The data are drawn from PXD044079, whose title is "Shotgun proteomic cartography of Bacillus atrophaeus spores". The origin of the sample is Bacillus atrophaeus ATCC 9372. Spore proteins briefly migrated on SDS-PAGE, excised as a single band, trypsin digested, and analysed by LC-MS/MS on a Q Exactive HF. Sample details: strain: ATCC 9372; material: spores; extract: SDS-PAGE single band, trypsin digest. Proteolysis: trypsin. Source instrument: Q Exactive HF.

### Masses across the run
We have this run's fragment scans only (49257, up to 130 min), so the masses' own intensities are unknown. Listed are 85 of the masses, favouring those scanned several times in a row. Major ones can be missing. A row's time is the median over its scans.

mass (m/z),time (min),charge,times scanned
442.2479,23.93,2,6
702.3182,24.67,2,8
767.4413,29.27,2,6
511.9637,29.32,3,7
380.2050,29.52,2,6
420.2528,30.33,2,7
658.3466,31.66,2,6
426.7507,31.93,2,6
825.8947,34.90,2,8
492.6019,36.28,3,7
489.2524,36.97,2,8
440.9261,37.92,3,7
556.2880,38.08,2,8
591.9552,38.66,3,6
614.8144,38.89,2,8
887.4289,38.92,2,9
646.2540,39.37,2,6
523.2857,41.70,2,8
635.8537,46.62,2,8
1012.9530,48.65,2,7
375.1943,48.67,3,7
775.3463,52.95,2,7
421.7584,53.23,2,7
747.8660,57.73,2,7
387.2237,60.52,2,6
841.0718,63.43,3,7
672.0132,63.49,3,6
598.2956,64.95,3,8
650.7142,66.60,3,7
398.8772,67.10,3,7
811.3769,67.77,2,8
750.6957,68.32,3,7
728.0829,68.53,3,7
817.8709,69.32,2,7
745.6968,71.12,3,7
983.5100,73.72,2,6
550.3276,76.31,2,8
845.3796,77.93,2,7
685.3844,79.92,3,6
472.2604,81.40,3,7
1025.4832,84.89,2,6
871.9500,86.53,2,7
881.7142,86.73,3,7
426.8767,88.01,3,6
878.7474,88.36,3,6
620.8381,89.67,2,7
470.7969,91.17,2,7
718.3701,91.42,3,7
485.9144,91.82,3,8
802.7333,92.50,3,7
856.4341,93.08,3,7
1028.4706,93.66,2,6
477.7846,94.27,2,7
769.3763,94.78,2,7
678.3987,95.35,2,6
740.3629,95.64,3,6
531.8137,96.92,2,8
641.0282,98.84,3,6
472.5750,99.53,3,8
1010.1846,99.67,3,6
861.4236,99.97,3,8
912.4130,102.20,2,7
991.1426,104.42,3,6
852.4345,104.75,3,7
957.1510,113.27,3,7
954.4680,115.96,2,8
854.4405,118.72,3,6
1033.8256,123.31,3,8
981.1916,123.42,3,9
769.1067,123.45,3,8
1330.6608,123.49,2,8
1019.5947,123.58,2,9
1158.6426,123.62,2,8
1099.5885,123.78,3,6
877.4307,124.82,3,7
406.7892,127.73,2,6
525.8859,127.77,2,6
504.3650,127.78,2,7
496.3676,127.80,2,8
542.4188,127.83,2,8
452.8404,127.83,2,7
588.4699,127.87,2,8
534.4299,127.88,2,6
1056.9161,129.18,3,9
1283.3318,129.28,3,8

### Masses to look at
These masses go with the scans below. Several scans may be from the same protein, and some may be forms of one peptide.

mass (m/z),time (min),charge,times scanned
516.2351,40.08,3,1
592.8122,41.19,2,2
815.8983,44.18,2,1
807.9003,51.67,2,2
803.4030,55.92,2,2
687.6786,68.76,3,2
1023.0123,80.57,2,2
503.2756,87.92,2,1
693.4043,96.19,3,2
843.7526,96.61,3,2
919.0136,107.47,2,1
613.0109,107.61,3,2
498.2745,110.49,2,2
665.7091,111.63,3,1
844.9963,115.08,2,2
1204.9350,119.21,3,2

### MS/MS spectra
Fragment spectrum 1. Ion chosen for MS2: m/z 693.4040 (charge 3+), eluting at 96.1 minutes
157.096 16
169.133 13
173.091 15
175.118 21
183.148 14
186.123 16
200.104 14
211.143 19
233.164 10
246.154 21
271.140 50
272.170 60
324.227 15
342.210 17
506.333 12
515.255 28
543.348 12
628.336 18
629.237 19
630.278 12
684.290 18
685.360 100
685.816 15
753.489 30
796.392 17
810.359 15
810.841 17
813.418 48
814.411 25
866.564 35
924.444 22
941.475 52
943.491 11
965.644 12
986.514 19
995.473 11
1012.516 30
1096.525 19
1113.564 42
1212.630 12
What it could be:
1. IKTSLPLLVTAQQGLNEPR (confident)
Source protein: Electron transfer flavoprotein subunit beta (BATR1942_12025, A0ABM5LZL8)
Marked peaks:
- 685.360: y6+
- 272.170: y2+
- 941.475: y8+
- 813.418: y7+
- 1113.564: y10+
- 866.564: b8+
- 1012.516: y9+
- 753.489: b7+
- 515.255: y4+
- 924.444: y8-NH3+
- 175.118: y1+
- 211.143: internal-LP
- 1096.525: y10-NH3+
- 628.336: y5+
- 796.392: y7-NH3+
- 173.091: internal-TA
- 324.227: internal-LPL
- 183.148: internal-LP-CO
- 200.104: internal-AQ
- 543.348: b5+
- 965.644: b9+
- 1212.630: y11+
- 995.473: y9-NH3+

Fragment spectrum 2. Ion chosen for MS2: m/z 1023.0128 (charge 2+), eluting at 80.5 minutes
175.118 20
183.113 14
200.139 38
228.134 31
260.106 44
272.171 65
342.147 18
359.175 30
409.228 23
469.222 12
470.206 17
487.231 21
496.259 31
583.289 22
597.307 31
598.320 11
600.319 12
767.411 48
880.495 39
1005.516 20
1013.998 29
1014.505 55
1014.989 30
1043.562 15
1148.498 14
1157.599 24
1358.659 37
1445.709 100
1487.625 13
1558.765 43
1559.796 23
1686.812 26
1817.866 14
What it could be:
1. QVMQLSSNNYLGLTSHPR (confident)
Source protein: 8-amino-7-ketopelargonate synthase (BATR1942_06300, A0ABM5LWI7)
Marked peaks:
- 1445.709: y13+
- 272.171: y2+
- 1014.505: precursor-NH3++
- 767.411: y7+
- 260.106: internal-MQ
- 880.495: y8+
- 200.139: a2+
- 1358.659: y12+
- 496.259: y4+
- 228.134: b2+
- 597.307: y5+
- 359.175: b3+
- 1013.998: precursor-H2O++
- 1157.599: y10+
- 409.228: y3+
- 583.289: b5-NH3+
- 487.231: b4+
- 175.118: y1+
- 342.147: b3-NH3+
- 470.206: b4-NH3+
- 1043.562: y9+
- 1817.866: y16+
- 1148.498: b10-NH3+
- 600.319: b5+
- 469.222: b4-H2O+

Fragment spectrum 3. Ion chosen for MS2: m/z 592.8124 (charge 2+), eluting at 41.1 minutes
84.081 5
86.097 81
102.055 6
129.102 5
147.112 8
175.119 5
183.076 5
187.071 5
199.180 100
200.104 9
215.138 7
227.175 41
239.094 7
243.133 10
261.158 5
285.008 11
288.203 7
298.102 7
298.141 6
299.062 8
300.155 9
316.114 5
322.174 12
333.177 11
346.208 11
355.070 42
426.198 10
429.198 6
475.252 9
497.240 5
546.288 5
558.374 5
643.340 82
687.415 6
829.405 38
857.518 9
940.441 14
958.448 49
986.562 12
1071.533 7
What it could be:
1. LLEGEPAEQAK (confident)
Source protein: Electron transfer flavoprotein subunit beta (BATR1942_12025, A0ABM5LZL8)
Marked peaks:
- 199.180: a2+
- 643.340: y6+
- 86.097: imm(L/I)
- 958.448: y9+
- 227.175: b2+
- 829.405: y8+
- 940.441: y9-H2O+
- 322.174: y6++
- 346.208: y3+
- 243.133: internal-LE
- 426.198: internal-PAEQ
- 475.252: y4+
- 300.155: internal-LEG
- 147.112: y1+
- 215.138: internal-LE-CO
- 298.102: internal-EGE-H2O
- 1071.533: y10+
- 298.141: internal-EPA
- 102.055: imm(E)
- 429.198: internal-LEGE
- 546.288: y5+
- 129.102: y1-H2O+
- 316.114: internal-EGE
- 84.081: imm(K-NH3)
- 187.071: internal-EG
Probable co-eluting peptide: AQEGLEAAIKR, 2+, precursor 593.33. Ions: y1+ 175.119, b2+ 200.104, y5+ 558.374, y6+ 687.415, y8+ 857.518, y9+ 986.562

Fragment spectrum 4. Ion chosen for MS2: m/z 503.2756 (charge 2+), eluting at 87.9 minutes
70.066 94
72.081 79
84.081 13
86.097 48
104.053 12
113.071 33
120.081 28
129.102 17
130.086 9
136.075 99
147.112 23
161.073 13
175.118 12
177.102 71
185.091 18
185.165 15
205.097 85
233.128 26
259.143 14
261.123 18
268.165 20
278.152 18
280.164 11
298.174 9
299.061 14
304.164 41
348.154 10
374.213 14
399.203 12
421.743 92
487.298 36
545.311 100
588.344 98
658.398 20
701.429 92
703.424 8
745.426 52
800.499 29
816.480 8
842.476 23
What it could be:
1. YPSLPGIMK (confident)
Source protein: Electron transfer flavoprotein subunit beta (BATR1942_12025, A0ABM5LZL8)
Marked peaks:
- 545.311: y5+
- 136.075: imm(Y)
- 70.066: imm(P)
- 421.743: y8++
- 745.426: y7+
- 86.097: imm(L/I)
- 233.128: a2+
- 147.112: y1+
- 842.476: y8+
- 268.165: internal-LPG
- 658.398: y6+
- 185.091: internal-PS
- 278.152: y2+
- 261.123: b2+
- 129.102: y1-H2O+
- 374.213: y3-NH3+
- 84.081: imm(K-NH3)
- 399.203: internal-PGIM
- 104.053: imm(M)
- 280.164: internal-PSL-H2O
- 348.154: b3+
- 298.174: internal-PSL
- 130.086: y1-NH3+
Probable co-eluting peptide: GFVLTLQAR, 2+, precursor 502.80. Ions: y1+ 175.118, b2+ 205.097, b3+ 304.164, y4+ 487.298, y5+ 588.344, y6+ 701.429, y7+ 800.499

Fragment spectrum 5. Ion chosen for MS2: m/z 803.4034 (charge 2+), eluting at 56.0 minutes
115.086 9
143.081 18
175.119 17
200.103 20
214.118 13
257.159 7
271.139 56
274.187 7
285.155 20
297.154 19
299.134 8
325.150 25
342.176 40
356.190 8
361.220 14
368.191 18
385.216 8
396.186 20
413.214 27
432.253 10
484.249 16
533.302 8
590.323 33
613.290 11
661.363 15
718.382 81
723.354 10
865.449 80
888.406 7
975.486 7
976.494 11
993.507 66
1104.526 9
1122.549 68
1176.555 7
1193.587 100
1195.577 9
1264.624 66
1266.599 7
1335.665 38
What it could be:
1. AAQAAAEQFGAGTASVR (confident)
Source protein: 8-amino-7-ketopelargonate synthase (BATR1942_06300, A0ABM5LWI7)
Marked peaks:
- 1193.587: y12+
- 718.382: y8+
- 865.449: y9+
- 1122.549: y11+
- 993.507: y10+
- 1264.624: y13+
- 271.139: b3+
- 342.176: b4+
- 1335.665: y14+
- 590.323: y6+
- 413.214: b5+
- 325.150: b4-NH3+
- 200.103: internal-AQ
- 396.186: b5-NH3+
- 143.081: b2+
- 175.119: y1+
- 484.249: b6+
- 661.363: y7+
- 361.220: y3+
- 214.118: internal-AAA
- 613.290: b7+
- 432.253: y4+
- 115.086: a2+
- 385.216: a5+
- 533.302: y5+
- 1176.555: y12-NH3+
- 257.159: y2-NH3+
- 274.187: y2+

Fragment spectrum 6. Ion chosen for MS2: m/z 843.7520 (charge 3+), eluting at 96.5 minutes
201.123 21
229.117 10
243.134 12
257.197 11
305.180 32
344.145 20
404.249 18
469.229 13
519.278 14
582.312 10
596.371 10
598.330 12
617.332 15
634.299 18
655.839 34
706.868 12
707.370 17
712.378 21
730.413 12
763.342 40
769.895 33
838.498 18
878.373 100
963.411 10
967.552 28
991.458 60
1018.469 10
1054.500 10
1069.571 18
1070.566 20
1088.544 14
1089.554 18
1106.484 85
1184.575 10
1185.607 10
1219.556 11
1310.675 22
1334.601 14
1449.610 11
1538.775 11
What it could be:
1. KKPLEEIELDDLDLDEDDVSAK (confident)
Source protein: Electron transfer flavoprotein subunit beta (BATR1942_12025, A0ABM5LZL8)
Marked peaks:
- 878.373: y8+
- 1106.484: y10+
- 991.458: y9+
- 763.342: y7+
- 655.839: b11++
- 769.895: b13++
- 305.180: y3+
- 967.552: b8+
- 1310.675: b11+
- 712.378: b12++
- 201.123: y2-NH3+
- 344.145: internal-LDD
- 404.249: y4+
- 634.299: y6+
- 838.498: b7+
- 519.278: y5+
- 1334.601: y12+
- 469.229: internal-PLEE
- 598.330: b10++
- 243.134: internal-LE
- 1219.556: y11+
- 257.197: b2+
- 1449.610: y13+
- 1538.775: b13+
- 229.117: internal-LD
- 582.312: internal-PLEEI
- 1054.500: b18-H2O++
- 596.371: b5+

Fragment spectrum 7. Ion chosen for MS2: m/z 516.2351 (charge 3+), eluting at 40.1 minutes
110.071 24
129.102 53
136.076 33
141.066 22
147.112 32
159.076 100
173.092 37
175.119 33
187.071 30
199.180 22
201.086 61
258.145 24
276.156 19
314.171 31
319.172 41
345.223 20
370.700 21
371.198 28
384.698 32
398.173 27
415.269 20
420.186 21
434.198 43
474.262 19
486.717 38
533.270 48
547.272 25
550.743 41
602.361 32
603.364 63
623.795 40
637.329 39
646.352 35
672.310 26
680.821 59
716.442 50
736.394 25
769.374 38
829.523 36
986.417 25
What it could be:
1. DANAERDVEGDVEK (probable)
Source protein: Electron transfer flavoprotein subunit beta (BATR1942_12025, A0ABM5LZL8)
Marked peaks:
- 159.076: a2+
- 680.821: y12++
- 129.102: y1-H2O+
- 623.795: y11++
- 147.112: y1+
- 187.071: b2+
- 672.310: y12-NH3++
- 547.272: y5+
- 258.145: y2-H2O+
- 276.156: y2+

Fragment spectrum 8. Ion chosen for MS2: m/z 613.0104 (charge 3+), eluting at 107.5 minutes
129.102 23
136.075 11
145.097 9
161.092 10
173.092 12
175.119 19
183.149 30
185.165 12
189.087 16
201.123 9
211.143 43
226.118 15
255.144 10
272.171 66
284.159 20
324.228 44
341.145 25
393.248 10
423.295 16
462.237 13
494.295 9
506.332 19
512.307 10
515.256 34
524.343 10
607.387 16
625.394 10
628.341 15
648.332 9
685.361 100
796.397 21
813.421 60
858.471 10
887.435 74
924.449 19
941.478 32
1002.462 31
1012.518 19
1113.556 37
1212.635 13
Relative to scan 1, the neutral mass is about 241.18 Da lighter. The peaks in common include that scan's y4+, y5+, y6+, y7+, y8+, y9+, y10+ and y11+. Shifted by that mass: that scan's b7+ to 512.307 (b5+ here), b8+ to 625.394 (b6+ here).
What it could be:
1. TSLPLLVTAQQGLNEPR (confident)
Source protein: Electron transfer flavoprotein subunit beta (BATR1942_12025, A0ABM5LZL8)
Marked peaks:
- 685.361: y6+
- 272.171: y2+
- 813.421: y7+
- 324.228: internal-LPL
- 211.143: internal-LP
- 1113.556: y10+
- 515.256: y4+
- 941.478: y8+
- 183.149: internal-LP-CO
- 341.145: internal-NEP
- 796.397: y7-NH3+
- 284.159: b3-H2O+
- 175.119: y1+
- 924.449: y8-NH3+
- 1012.518: y9+
- 189.087: b2+
- 607.387: b6-H2O+
- 423.295: internal-PLLV
- 628.341: y5+
- 462.237: y8-H2O++
- 1212.635: y11+
- 173.092: internal-TA
- 161.092: a2+
- 625.394: b6+
- 512.307: b5+
- 524.343: internal-PLLVT
- 255.144: y2-NH3+
- 494.295: b5-H2O+
- 201.123: internal-SL
- 145.097: internal-TA-CO

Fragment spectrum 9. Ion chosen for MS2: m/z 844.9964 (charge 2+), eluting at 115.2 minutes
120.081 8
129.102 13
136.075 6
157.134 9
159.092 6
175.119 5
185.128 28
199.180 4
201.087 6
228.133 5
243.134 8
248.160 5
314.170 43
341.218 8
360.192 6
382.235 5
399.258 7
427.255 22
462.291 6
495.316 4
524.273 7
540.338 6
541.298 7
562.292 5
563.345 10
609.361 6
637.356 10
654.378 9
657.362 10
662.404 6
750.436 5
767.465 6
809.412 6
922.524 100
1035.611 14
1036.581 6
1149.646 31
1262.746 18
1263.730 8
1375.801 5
What it could be:
1. LAELLNIPYVTTITK (confident)
Source protein: Electron transfer flavoprotein subunit beta (BATR1942_12025, A0ABM5LZL8)
Marked peaks:
- 922.524: y8+
- 314.170: b3+
- 1149.646: y10+
- 185.128: b2+
- 427.255: b4+
- 1035.611: y9+
- 129.102: y1-H2O+
- 637.356: b6-NH3+
- 563.345: y5+
- 654.378: b6+
- 157.134: a2+
- 341.218: internal-LLN
- 243.134: internal-EL
- 399.258: a4+
- 540.338: b5+
- 360.192: internal-PYV
- 201.087: internal-AE
- 136.075: imm(Y)
- 767.465: b7+
- 662.404: y6+
- 462.291: y4+
- 228.133: internal-LN
- 248.160: y2+
- 750.436: b7-NH3+

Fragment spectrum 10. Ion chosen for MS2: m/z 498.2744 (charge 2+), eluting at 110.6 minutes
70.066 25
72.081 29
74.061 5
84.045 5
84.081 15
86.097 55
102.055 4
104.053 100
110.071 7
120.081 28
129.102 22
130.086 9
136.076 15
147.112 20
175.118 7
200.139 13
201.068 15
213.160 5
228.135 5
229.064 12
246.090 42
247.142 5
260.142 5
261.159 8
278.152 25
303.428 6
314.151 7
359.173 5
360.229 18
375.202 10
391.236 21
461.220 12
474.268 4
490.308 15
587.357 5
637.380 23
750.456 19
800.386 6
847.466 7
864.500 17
What it could be:
1. MNLFVLMK (confident)
Source protein: Electron transfer flavoprotein subunit beta (BATR1942_12025, A0ABM5LZL8)
Marked peaks:
- 104.053: imm(M)
- 86.097: imm(L/I)
- 246.090: b2+
- 72.081: imm(V)
- 120.081: imm(F)
- 278.152: y2+
- 637.380: y5+
- 129.102: y1-H2O+
- 391.236: y3+
- 147.112: y1+
- 750.456: y6+
- 360.229: internal-LFV
- 864.500: y7+
- 490.308: y4+
- 84.081: imm(K-NH3)
- 200.139: internal-NL-CO
- 229.064: b2-NH3+
- 375.202: internal-NLF
- 130.086: y1-NH3+
- 261.159: internal-LF
- 847.466: y7-NH3+
- 359.173: b3+
- 213.160: internal-VL
- 228.135: internal-NL
- 247.142: internal-FV
- 260.142: y2-H2O+
- 474.268: internal-NLFV

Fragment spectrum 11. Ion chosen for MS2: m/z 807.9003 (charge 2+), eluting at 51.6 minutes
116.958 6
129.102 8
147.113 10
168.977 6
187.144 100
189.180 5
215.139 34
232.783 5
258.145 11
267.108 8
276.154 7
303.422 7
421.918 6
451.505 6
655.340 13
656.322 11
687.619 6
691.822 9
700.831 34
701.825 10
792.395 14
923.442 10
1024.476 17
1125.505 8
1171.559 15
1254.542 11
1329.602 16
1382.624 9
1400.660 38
What it could be:
1. TIAGTFTMHHELEK (confident)
Source protein: 8-amino-7-ketopelargonate synthase (BATR1942_06300, A0ABM5LWI7)
Marked peaks:
- 187.144: a2+
- 1400.660: y12+
- 215.139: b2+
- 700.831: y12++
- 1024.476: y8+
- 1329.602: y11+
- 1171.559: y9+
- 792.395: y6+
- 655.340: y5+
- 258.145: y2-H2O+
- 656.322: y11-H2O++
- 147.113: y1+
- 923.442: y7+
- 691.822: y12-H2O++
- 267.108: internal-HE
- 129.102: y1-H2O+
- 276.154: y2+

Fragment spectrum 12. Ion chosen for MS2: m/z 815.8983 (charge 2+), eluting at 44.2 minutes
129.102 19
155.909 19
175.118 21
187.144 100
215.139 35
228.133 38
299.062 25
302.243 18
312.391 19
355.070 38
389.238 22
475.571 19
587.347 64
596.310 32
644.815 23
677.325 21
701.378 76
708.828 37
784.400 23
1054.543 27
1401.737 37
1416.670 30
Compared with scan 11, this peptide measures about 16.00 Da heavier. The peaks in common include that scan's b2+. Shifted by that mass, divided by the ion's charge: scan 11's y12+ to 1416.670, y12++ to 708.828.
What it could be:
1. TIAGTFTM(ox)HHELEK (possible)
Source protein: 8-amino-7-ketopelargonate synthase (BATR1942_06300, A0ABM5LWI7), if the peptide is right
Marked peaks:
- 187.144: a2+
- 708.828: y12++
- 215.139: b2+
- 1416.670: y12+
- 644.815: y10++
- 389.238: y3+
- 129.102: y1-H2O+

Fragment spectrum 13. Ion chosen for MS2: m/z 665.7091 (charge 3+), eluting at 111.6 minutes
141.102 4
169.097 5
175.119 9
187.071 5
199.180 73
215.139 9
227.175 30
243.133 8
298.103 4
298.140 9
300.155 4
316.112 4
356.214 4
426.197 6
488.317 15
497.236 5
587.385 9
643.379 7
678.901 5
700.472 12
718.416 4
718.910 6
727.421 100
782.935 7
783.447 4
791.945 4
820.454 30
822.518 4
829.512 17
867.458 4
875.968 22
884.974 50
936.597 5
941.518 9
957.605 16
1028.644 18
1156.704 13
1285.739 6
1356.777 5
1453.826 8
Relative to scan 3, this peptide measures about 810.50 Da heavier. Recurring here: that scan's b2+. Moved by the same mass: that scan's y1+ to 957.605 (y8+ here), y3+ to 1156.704 (y10+ here), y4+ to 1285.739 (y11+ here), y5+ to 1356.777 (y12+ here), y6+ to 1453.826 (y13+ here).
What it could be:
1. LLEGEPAEQAKELVSLLR (confident)
Source protein: Electron transfer flavoprotein subunit beta (BATR1942_12025, A0ABM5LZL8)
Marked peaks:
- 727.421: y13++
- 199.180: a2+
- 884.974: y16++
- 820.454: y15++
- 227.175: b2+
- 875.968: y16-H2O++
- 1028.644: y9+
- 829.512: y7+
- 957.605: y8+
- 488.317: y4+
- 1156.704: y10+
- 700.472: y6+
- 175.119: y1+
- 941.518: y17++
- 298.140: internal-EPA
- 215.139: internal-LE-CO
- 587.385: y5+
- 243.133: internal-LE
- 1453.826: y13+
- 643.379: y11++
- 782.935: y14-H2O++
- 426.197: internal-PAEQ
- 1285.739: y11+
- 718.910: y13-NH3++
- 169.097: internal-PA
- 187.071: internal-EG
- 678.901: y12++
- 497.236: internal-PAEQA
- 1356.777: y12+
- 300.155: internal-LEG
- 316.112: internal-EGE
- 791.945: y14++
- 141.102: internal-PA-CO
- 356.214: b3+
- 718.416: y13-H2O++
- 298.103: internal-EGE-H2O

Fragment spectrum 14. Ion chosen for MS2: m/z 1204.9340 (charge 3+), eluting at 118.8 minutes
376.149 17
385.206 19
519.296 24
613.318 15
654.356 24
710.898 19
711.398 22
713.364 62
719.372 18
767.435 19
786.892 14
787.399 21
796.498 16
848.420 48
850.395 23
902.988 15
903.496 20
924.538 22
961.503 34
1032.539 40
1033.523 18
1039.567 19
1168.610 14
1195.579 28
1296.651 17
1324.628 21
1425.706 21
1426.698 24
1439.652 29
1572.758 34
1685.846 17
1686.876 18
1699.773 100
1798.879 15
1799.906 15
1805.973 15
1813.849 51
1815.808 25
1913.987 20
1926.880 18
What it could be:
1. IAIEAGKIQDEGAEFIINPYDEYAIEEAMQLK selected as M+1 (confident)
Source protein: Electron transfer flavoprotein subunit beta (BATR1942_12025, A0ABM5LZL8)
Marked peaks:
- 1699.773: y14+
- 713.364: b14++
- 1813.849: y15+
- 848.420: y7+
- 1032.539: y9+
- 1572.758: b15+
- 961.503: y8+
- 1439.652: y12+
- 1195.579: y10+
- 519.296: y4+
- 1426.698: b14+ isotope
- 850.395: y14++
- 924.538: b9+
- 787.399: b15++ isotope
- 1324.628: y11+
- 1425.706: b14+
- 1039.567: b10+
- 385.206: internal-AIEA
- 719.372: y6+
- 1926.880: y16+
- 1685.846: b16+
- 376.149: internal-PYD
- 1296.651: b13+
- 796.498: b8+
- 613.318: b12++
- 1168.610: b11+
- 786.892: b15++

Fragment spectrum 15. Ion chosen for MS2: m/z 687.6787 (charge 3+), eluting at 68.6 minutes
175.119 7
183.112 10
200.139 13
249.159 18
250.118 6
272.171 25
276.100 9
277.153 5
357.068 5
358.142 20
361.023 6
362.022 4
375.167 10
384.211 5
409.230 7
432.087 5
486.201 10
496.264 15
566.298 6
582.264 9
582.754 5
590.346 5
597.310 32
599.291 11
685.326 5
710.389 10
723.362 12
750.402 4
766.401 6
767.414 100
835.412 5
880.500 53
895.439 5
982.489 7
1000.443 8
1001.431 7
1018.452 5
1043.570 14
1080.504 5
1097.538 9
Against scan 2, the neutral mass is about 16.00 Da heavier. Shared peaks include that scan's y1+, y2+, y3+, y4+, y5+, y7+, y8+ and y9+.
What it could be:
1. QVM(ox)QLSSNNYLGLTSHPR (confident)
Source protein: 8-amino-7-ketopelargonate synthase (BATR1942_06300, A0ABM5LWI7)
Marked peaks:
- 767.414: y7+
- 880.500: y8+
- 597.310: y5+
- 272.171: y2+
- 358.142: b3-NH3+
- 249.159: internal-YL-CO
- 496.264: y4+
- 1043.570: y9+
- 200.139: a2+
- 723.362: y13++
- 599.291: b5-NH3+
- 486.201: b4-NH3+
- 375.167: b3+
- 710.389: y6+
- 276.100: internal-M(ox)Q
- 1000.443: b9-H2O+
- 409.230: y3+
- 175.119: y1+
- 1001.431: b9-NH3+
- 895.439: b16++
- 384.211: y7++
- 277.153: internal-YL
- 835.412: y15-NH3++
- 685.326: b6-H2O+
- 1018.452: b9+
- 750.402: y7-NH3+

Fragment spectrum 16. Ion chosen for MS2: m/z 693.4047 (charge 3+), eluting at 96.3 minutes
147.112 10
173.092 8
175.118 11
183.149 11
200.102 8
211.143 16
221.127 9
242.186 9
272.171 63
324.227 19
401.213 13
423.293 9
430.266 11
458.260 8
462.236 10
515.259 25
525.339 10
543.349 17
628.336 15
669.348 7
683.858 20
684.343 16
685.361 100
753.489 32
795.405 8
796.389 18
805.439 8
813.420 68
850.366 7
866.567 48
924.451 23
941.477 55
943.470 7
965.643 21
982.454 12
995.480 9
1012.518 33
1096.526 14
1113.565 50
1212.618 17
The same precursor as scan 1 and at about the same time. The peaks in common include that scan's y4+, y5+, y6+, y7+, y8+, y9+, y10+ and y11+.
What it could be:
1. IKTSLPLLVTAQQGLNEPR (confident)
Source protein: Electron transfer flavoprotein subunit beta (BATR1942_12025, A0ABM5LZL8)
Marked peaks:
- 685.361: y6+
- 813.420: y7+
- 272.171: y2+
- 941.477: y8+
- 1113.565: y10+
- 866.567: b8+
- 1012.518: y9+
- 753.489: b7+
- 515.259: y4+
- 924.451: y8-NH3+
- 965.643: b9+
- 324.227: internal-LPL
- 796.389: y7-NH3+
- 543.349: b5+
- 1212.618: y11+
- 211.143: internal-LP
- 628.336: y5+
- 1096.526: y10-NH3+
- 401.213: y3+
- 183.149: internal-LP-CO
- 430.266: b4+
- 175.118: y1+
- 462.236: y8-H2O++
- 525.339: b5-H2O+
- 242.186: b2+
- 423.293: internal-PLLV
- 995.480: y9-NH3+
- 795.405: y7-H2O+
- 200.102: internal-AQ
- 173.092: internal-TA

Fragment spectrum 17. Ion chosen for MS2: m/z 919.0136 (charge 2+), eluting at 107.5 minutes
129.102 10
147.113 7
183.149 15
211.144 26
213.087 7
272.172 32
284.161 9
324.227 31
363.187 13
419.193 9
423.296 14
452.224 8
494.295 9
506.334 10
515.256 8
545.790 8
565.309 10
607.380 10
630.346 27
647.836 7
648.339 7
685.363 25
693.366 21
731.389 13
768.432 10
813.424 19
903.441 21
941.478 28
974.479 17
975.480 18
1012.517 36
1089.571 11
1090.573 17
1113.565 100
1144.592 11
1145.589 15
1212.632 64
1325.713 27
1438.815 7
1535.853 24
The same neutral mass as scan 8, in a different charge state and at about the same time. Shared peaks include scan 8's y2+, y4+, y6+, y7+, y8+, y9+, y10+ and y11+.
What it could be:
1. TSLPLLVTAQQGLNEPR (confident)
Source protein: Electron transfer flavoprotein subunit beta (BATR1942_12025, A0ABM5LZL8)
Marked peaks:
- 1113.565: y10+
- 1212.632: y11+
- 1012.517: y9+
- 272.172: y2+
- 324.227: internal-LPL
- 941.478: y8+
- 1325.713: y12+
- 211.144: internal-LP
- 685.363: y6+
- 1535.853: y14+
- 813.424: y7+
- 183.149: internal-LP-CO
- 423.296: internal-PLLV
- 607.380: b6-H2O+
- 768.432: y14++
- 494.295: b5-H2O+
- 284.161: b3-H2O+
- 515.256: y4+
Probable co-eluting peptide: TAAHAIQPDIAFGVDVGIAGDTPGISEK, 3+, precursor 917.48. Ions: y1+ 147.113, y3+ 363.187, b5+ 452.224, b6+ 565.309, y6+ 630.346, b7+ 693.366, y7+ 731.389, y9+ 903.441, y10+ 974.479, b11+ 1089.571

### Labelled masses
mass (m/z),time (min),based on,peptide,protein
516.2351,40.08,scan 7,DANAERDVEGDVEK,Electron transfer flavoprotein subunit beta (A0ABM5LZL8)
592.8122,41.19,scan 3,LLEGEPAEQAK,Electron transfer flavoprotein subunit beta (A0ABM5LZL8)
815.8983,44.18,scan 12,TIAGTFTM(ox)HHELEK (uncertain),"8-amino-7-ketopelargonate synthase (A0ABM5LWI7), if the peptide is right"
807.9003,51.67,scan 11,TIAGTFTMHHELEK,8-amino-7-ketopelargonate synthase (A0ABM5LWI7)
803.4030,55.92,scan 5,AAQAAAEQFGAGTASVR,8-amino-7-ketopelargonate synthase (A0ABM5LWI7)
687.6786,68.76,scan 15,QVM(ox)QLSSNNYLGLTSHPR,8-amino-7-ketopelargonate synthase (A0ABM5LWI7)
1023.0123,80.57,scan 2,QVMQLSSNNYLGLTSHPR,8-amino-7-ketopelargonate synthase (A0ABM5LWI7)
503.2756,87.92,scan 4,YPSLPGIMK,Electron transfer flavoprotein subunit beta (A0ABM5LZL8)
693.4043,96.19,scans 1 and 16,IKTSLPLLVTAQQGLNEPR,Electron transfer flavoprotein subunit beta (A0ABM5LZL8)
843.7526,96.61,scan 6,KKPLEEIELDDLDLDEDDVSAK,Electron transfer flavoprotein subunit beta (A0ABM5LZL8)
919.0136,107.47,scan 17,TSLPLLVTAQQGLNEPR,Electron transfer flavoprotein subunit beta (A0ABM5LZL8)
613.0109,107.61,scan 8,TSLPLLVTAQQGLNEPR,Electron transfer flavoprotein subunit beta (A0ABM5LZL8)
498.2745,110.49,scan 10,MNLFVLMK,Electron transfer flavoprotein subunit beta (A0ABM5LZL8)
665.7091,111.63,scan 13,LLEGEPAEQAKELVSLLR,Electron transfer flavoprotein subunit beta (A0ABM5LZL8)
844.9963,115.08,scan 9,LAELLNIPYVTTITK,Electron transfer flavoprotein subunit beta (A0ABM5LZL8)
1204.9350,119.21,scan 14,IAIEAGKIQDEGAEFIINPYDEYAIEEAMQLK selected as M+1,Electron transfer flavoprotein subunit beta (A0ABM5LZL8)

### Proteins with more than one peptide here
- Scans 1, 3, 4, 6, 7, 8, 9, 10, 13, 14, 16 and 17: 10 peptides of Electron transfer flavoprotein subunit beta (BATR1942_12025, A0ABM5LZL8). These scans cover residues 1-8, 17-48, 131-145, 152-193, 196-217 and 234-251 of its 257 residues.
- Scans 2, 5, 11 and 15: 3 peptides of 8-amino-7-ketopelargonate synthase (BATR1942_06300, A0ABM5LWI7). These scans cover residues 40-57 and 61-91 of its 391 residues. Scan 12 may belong here too.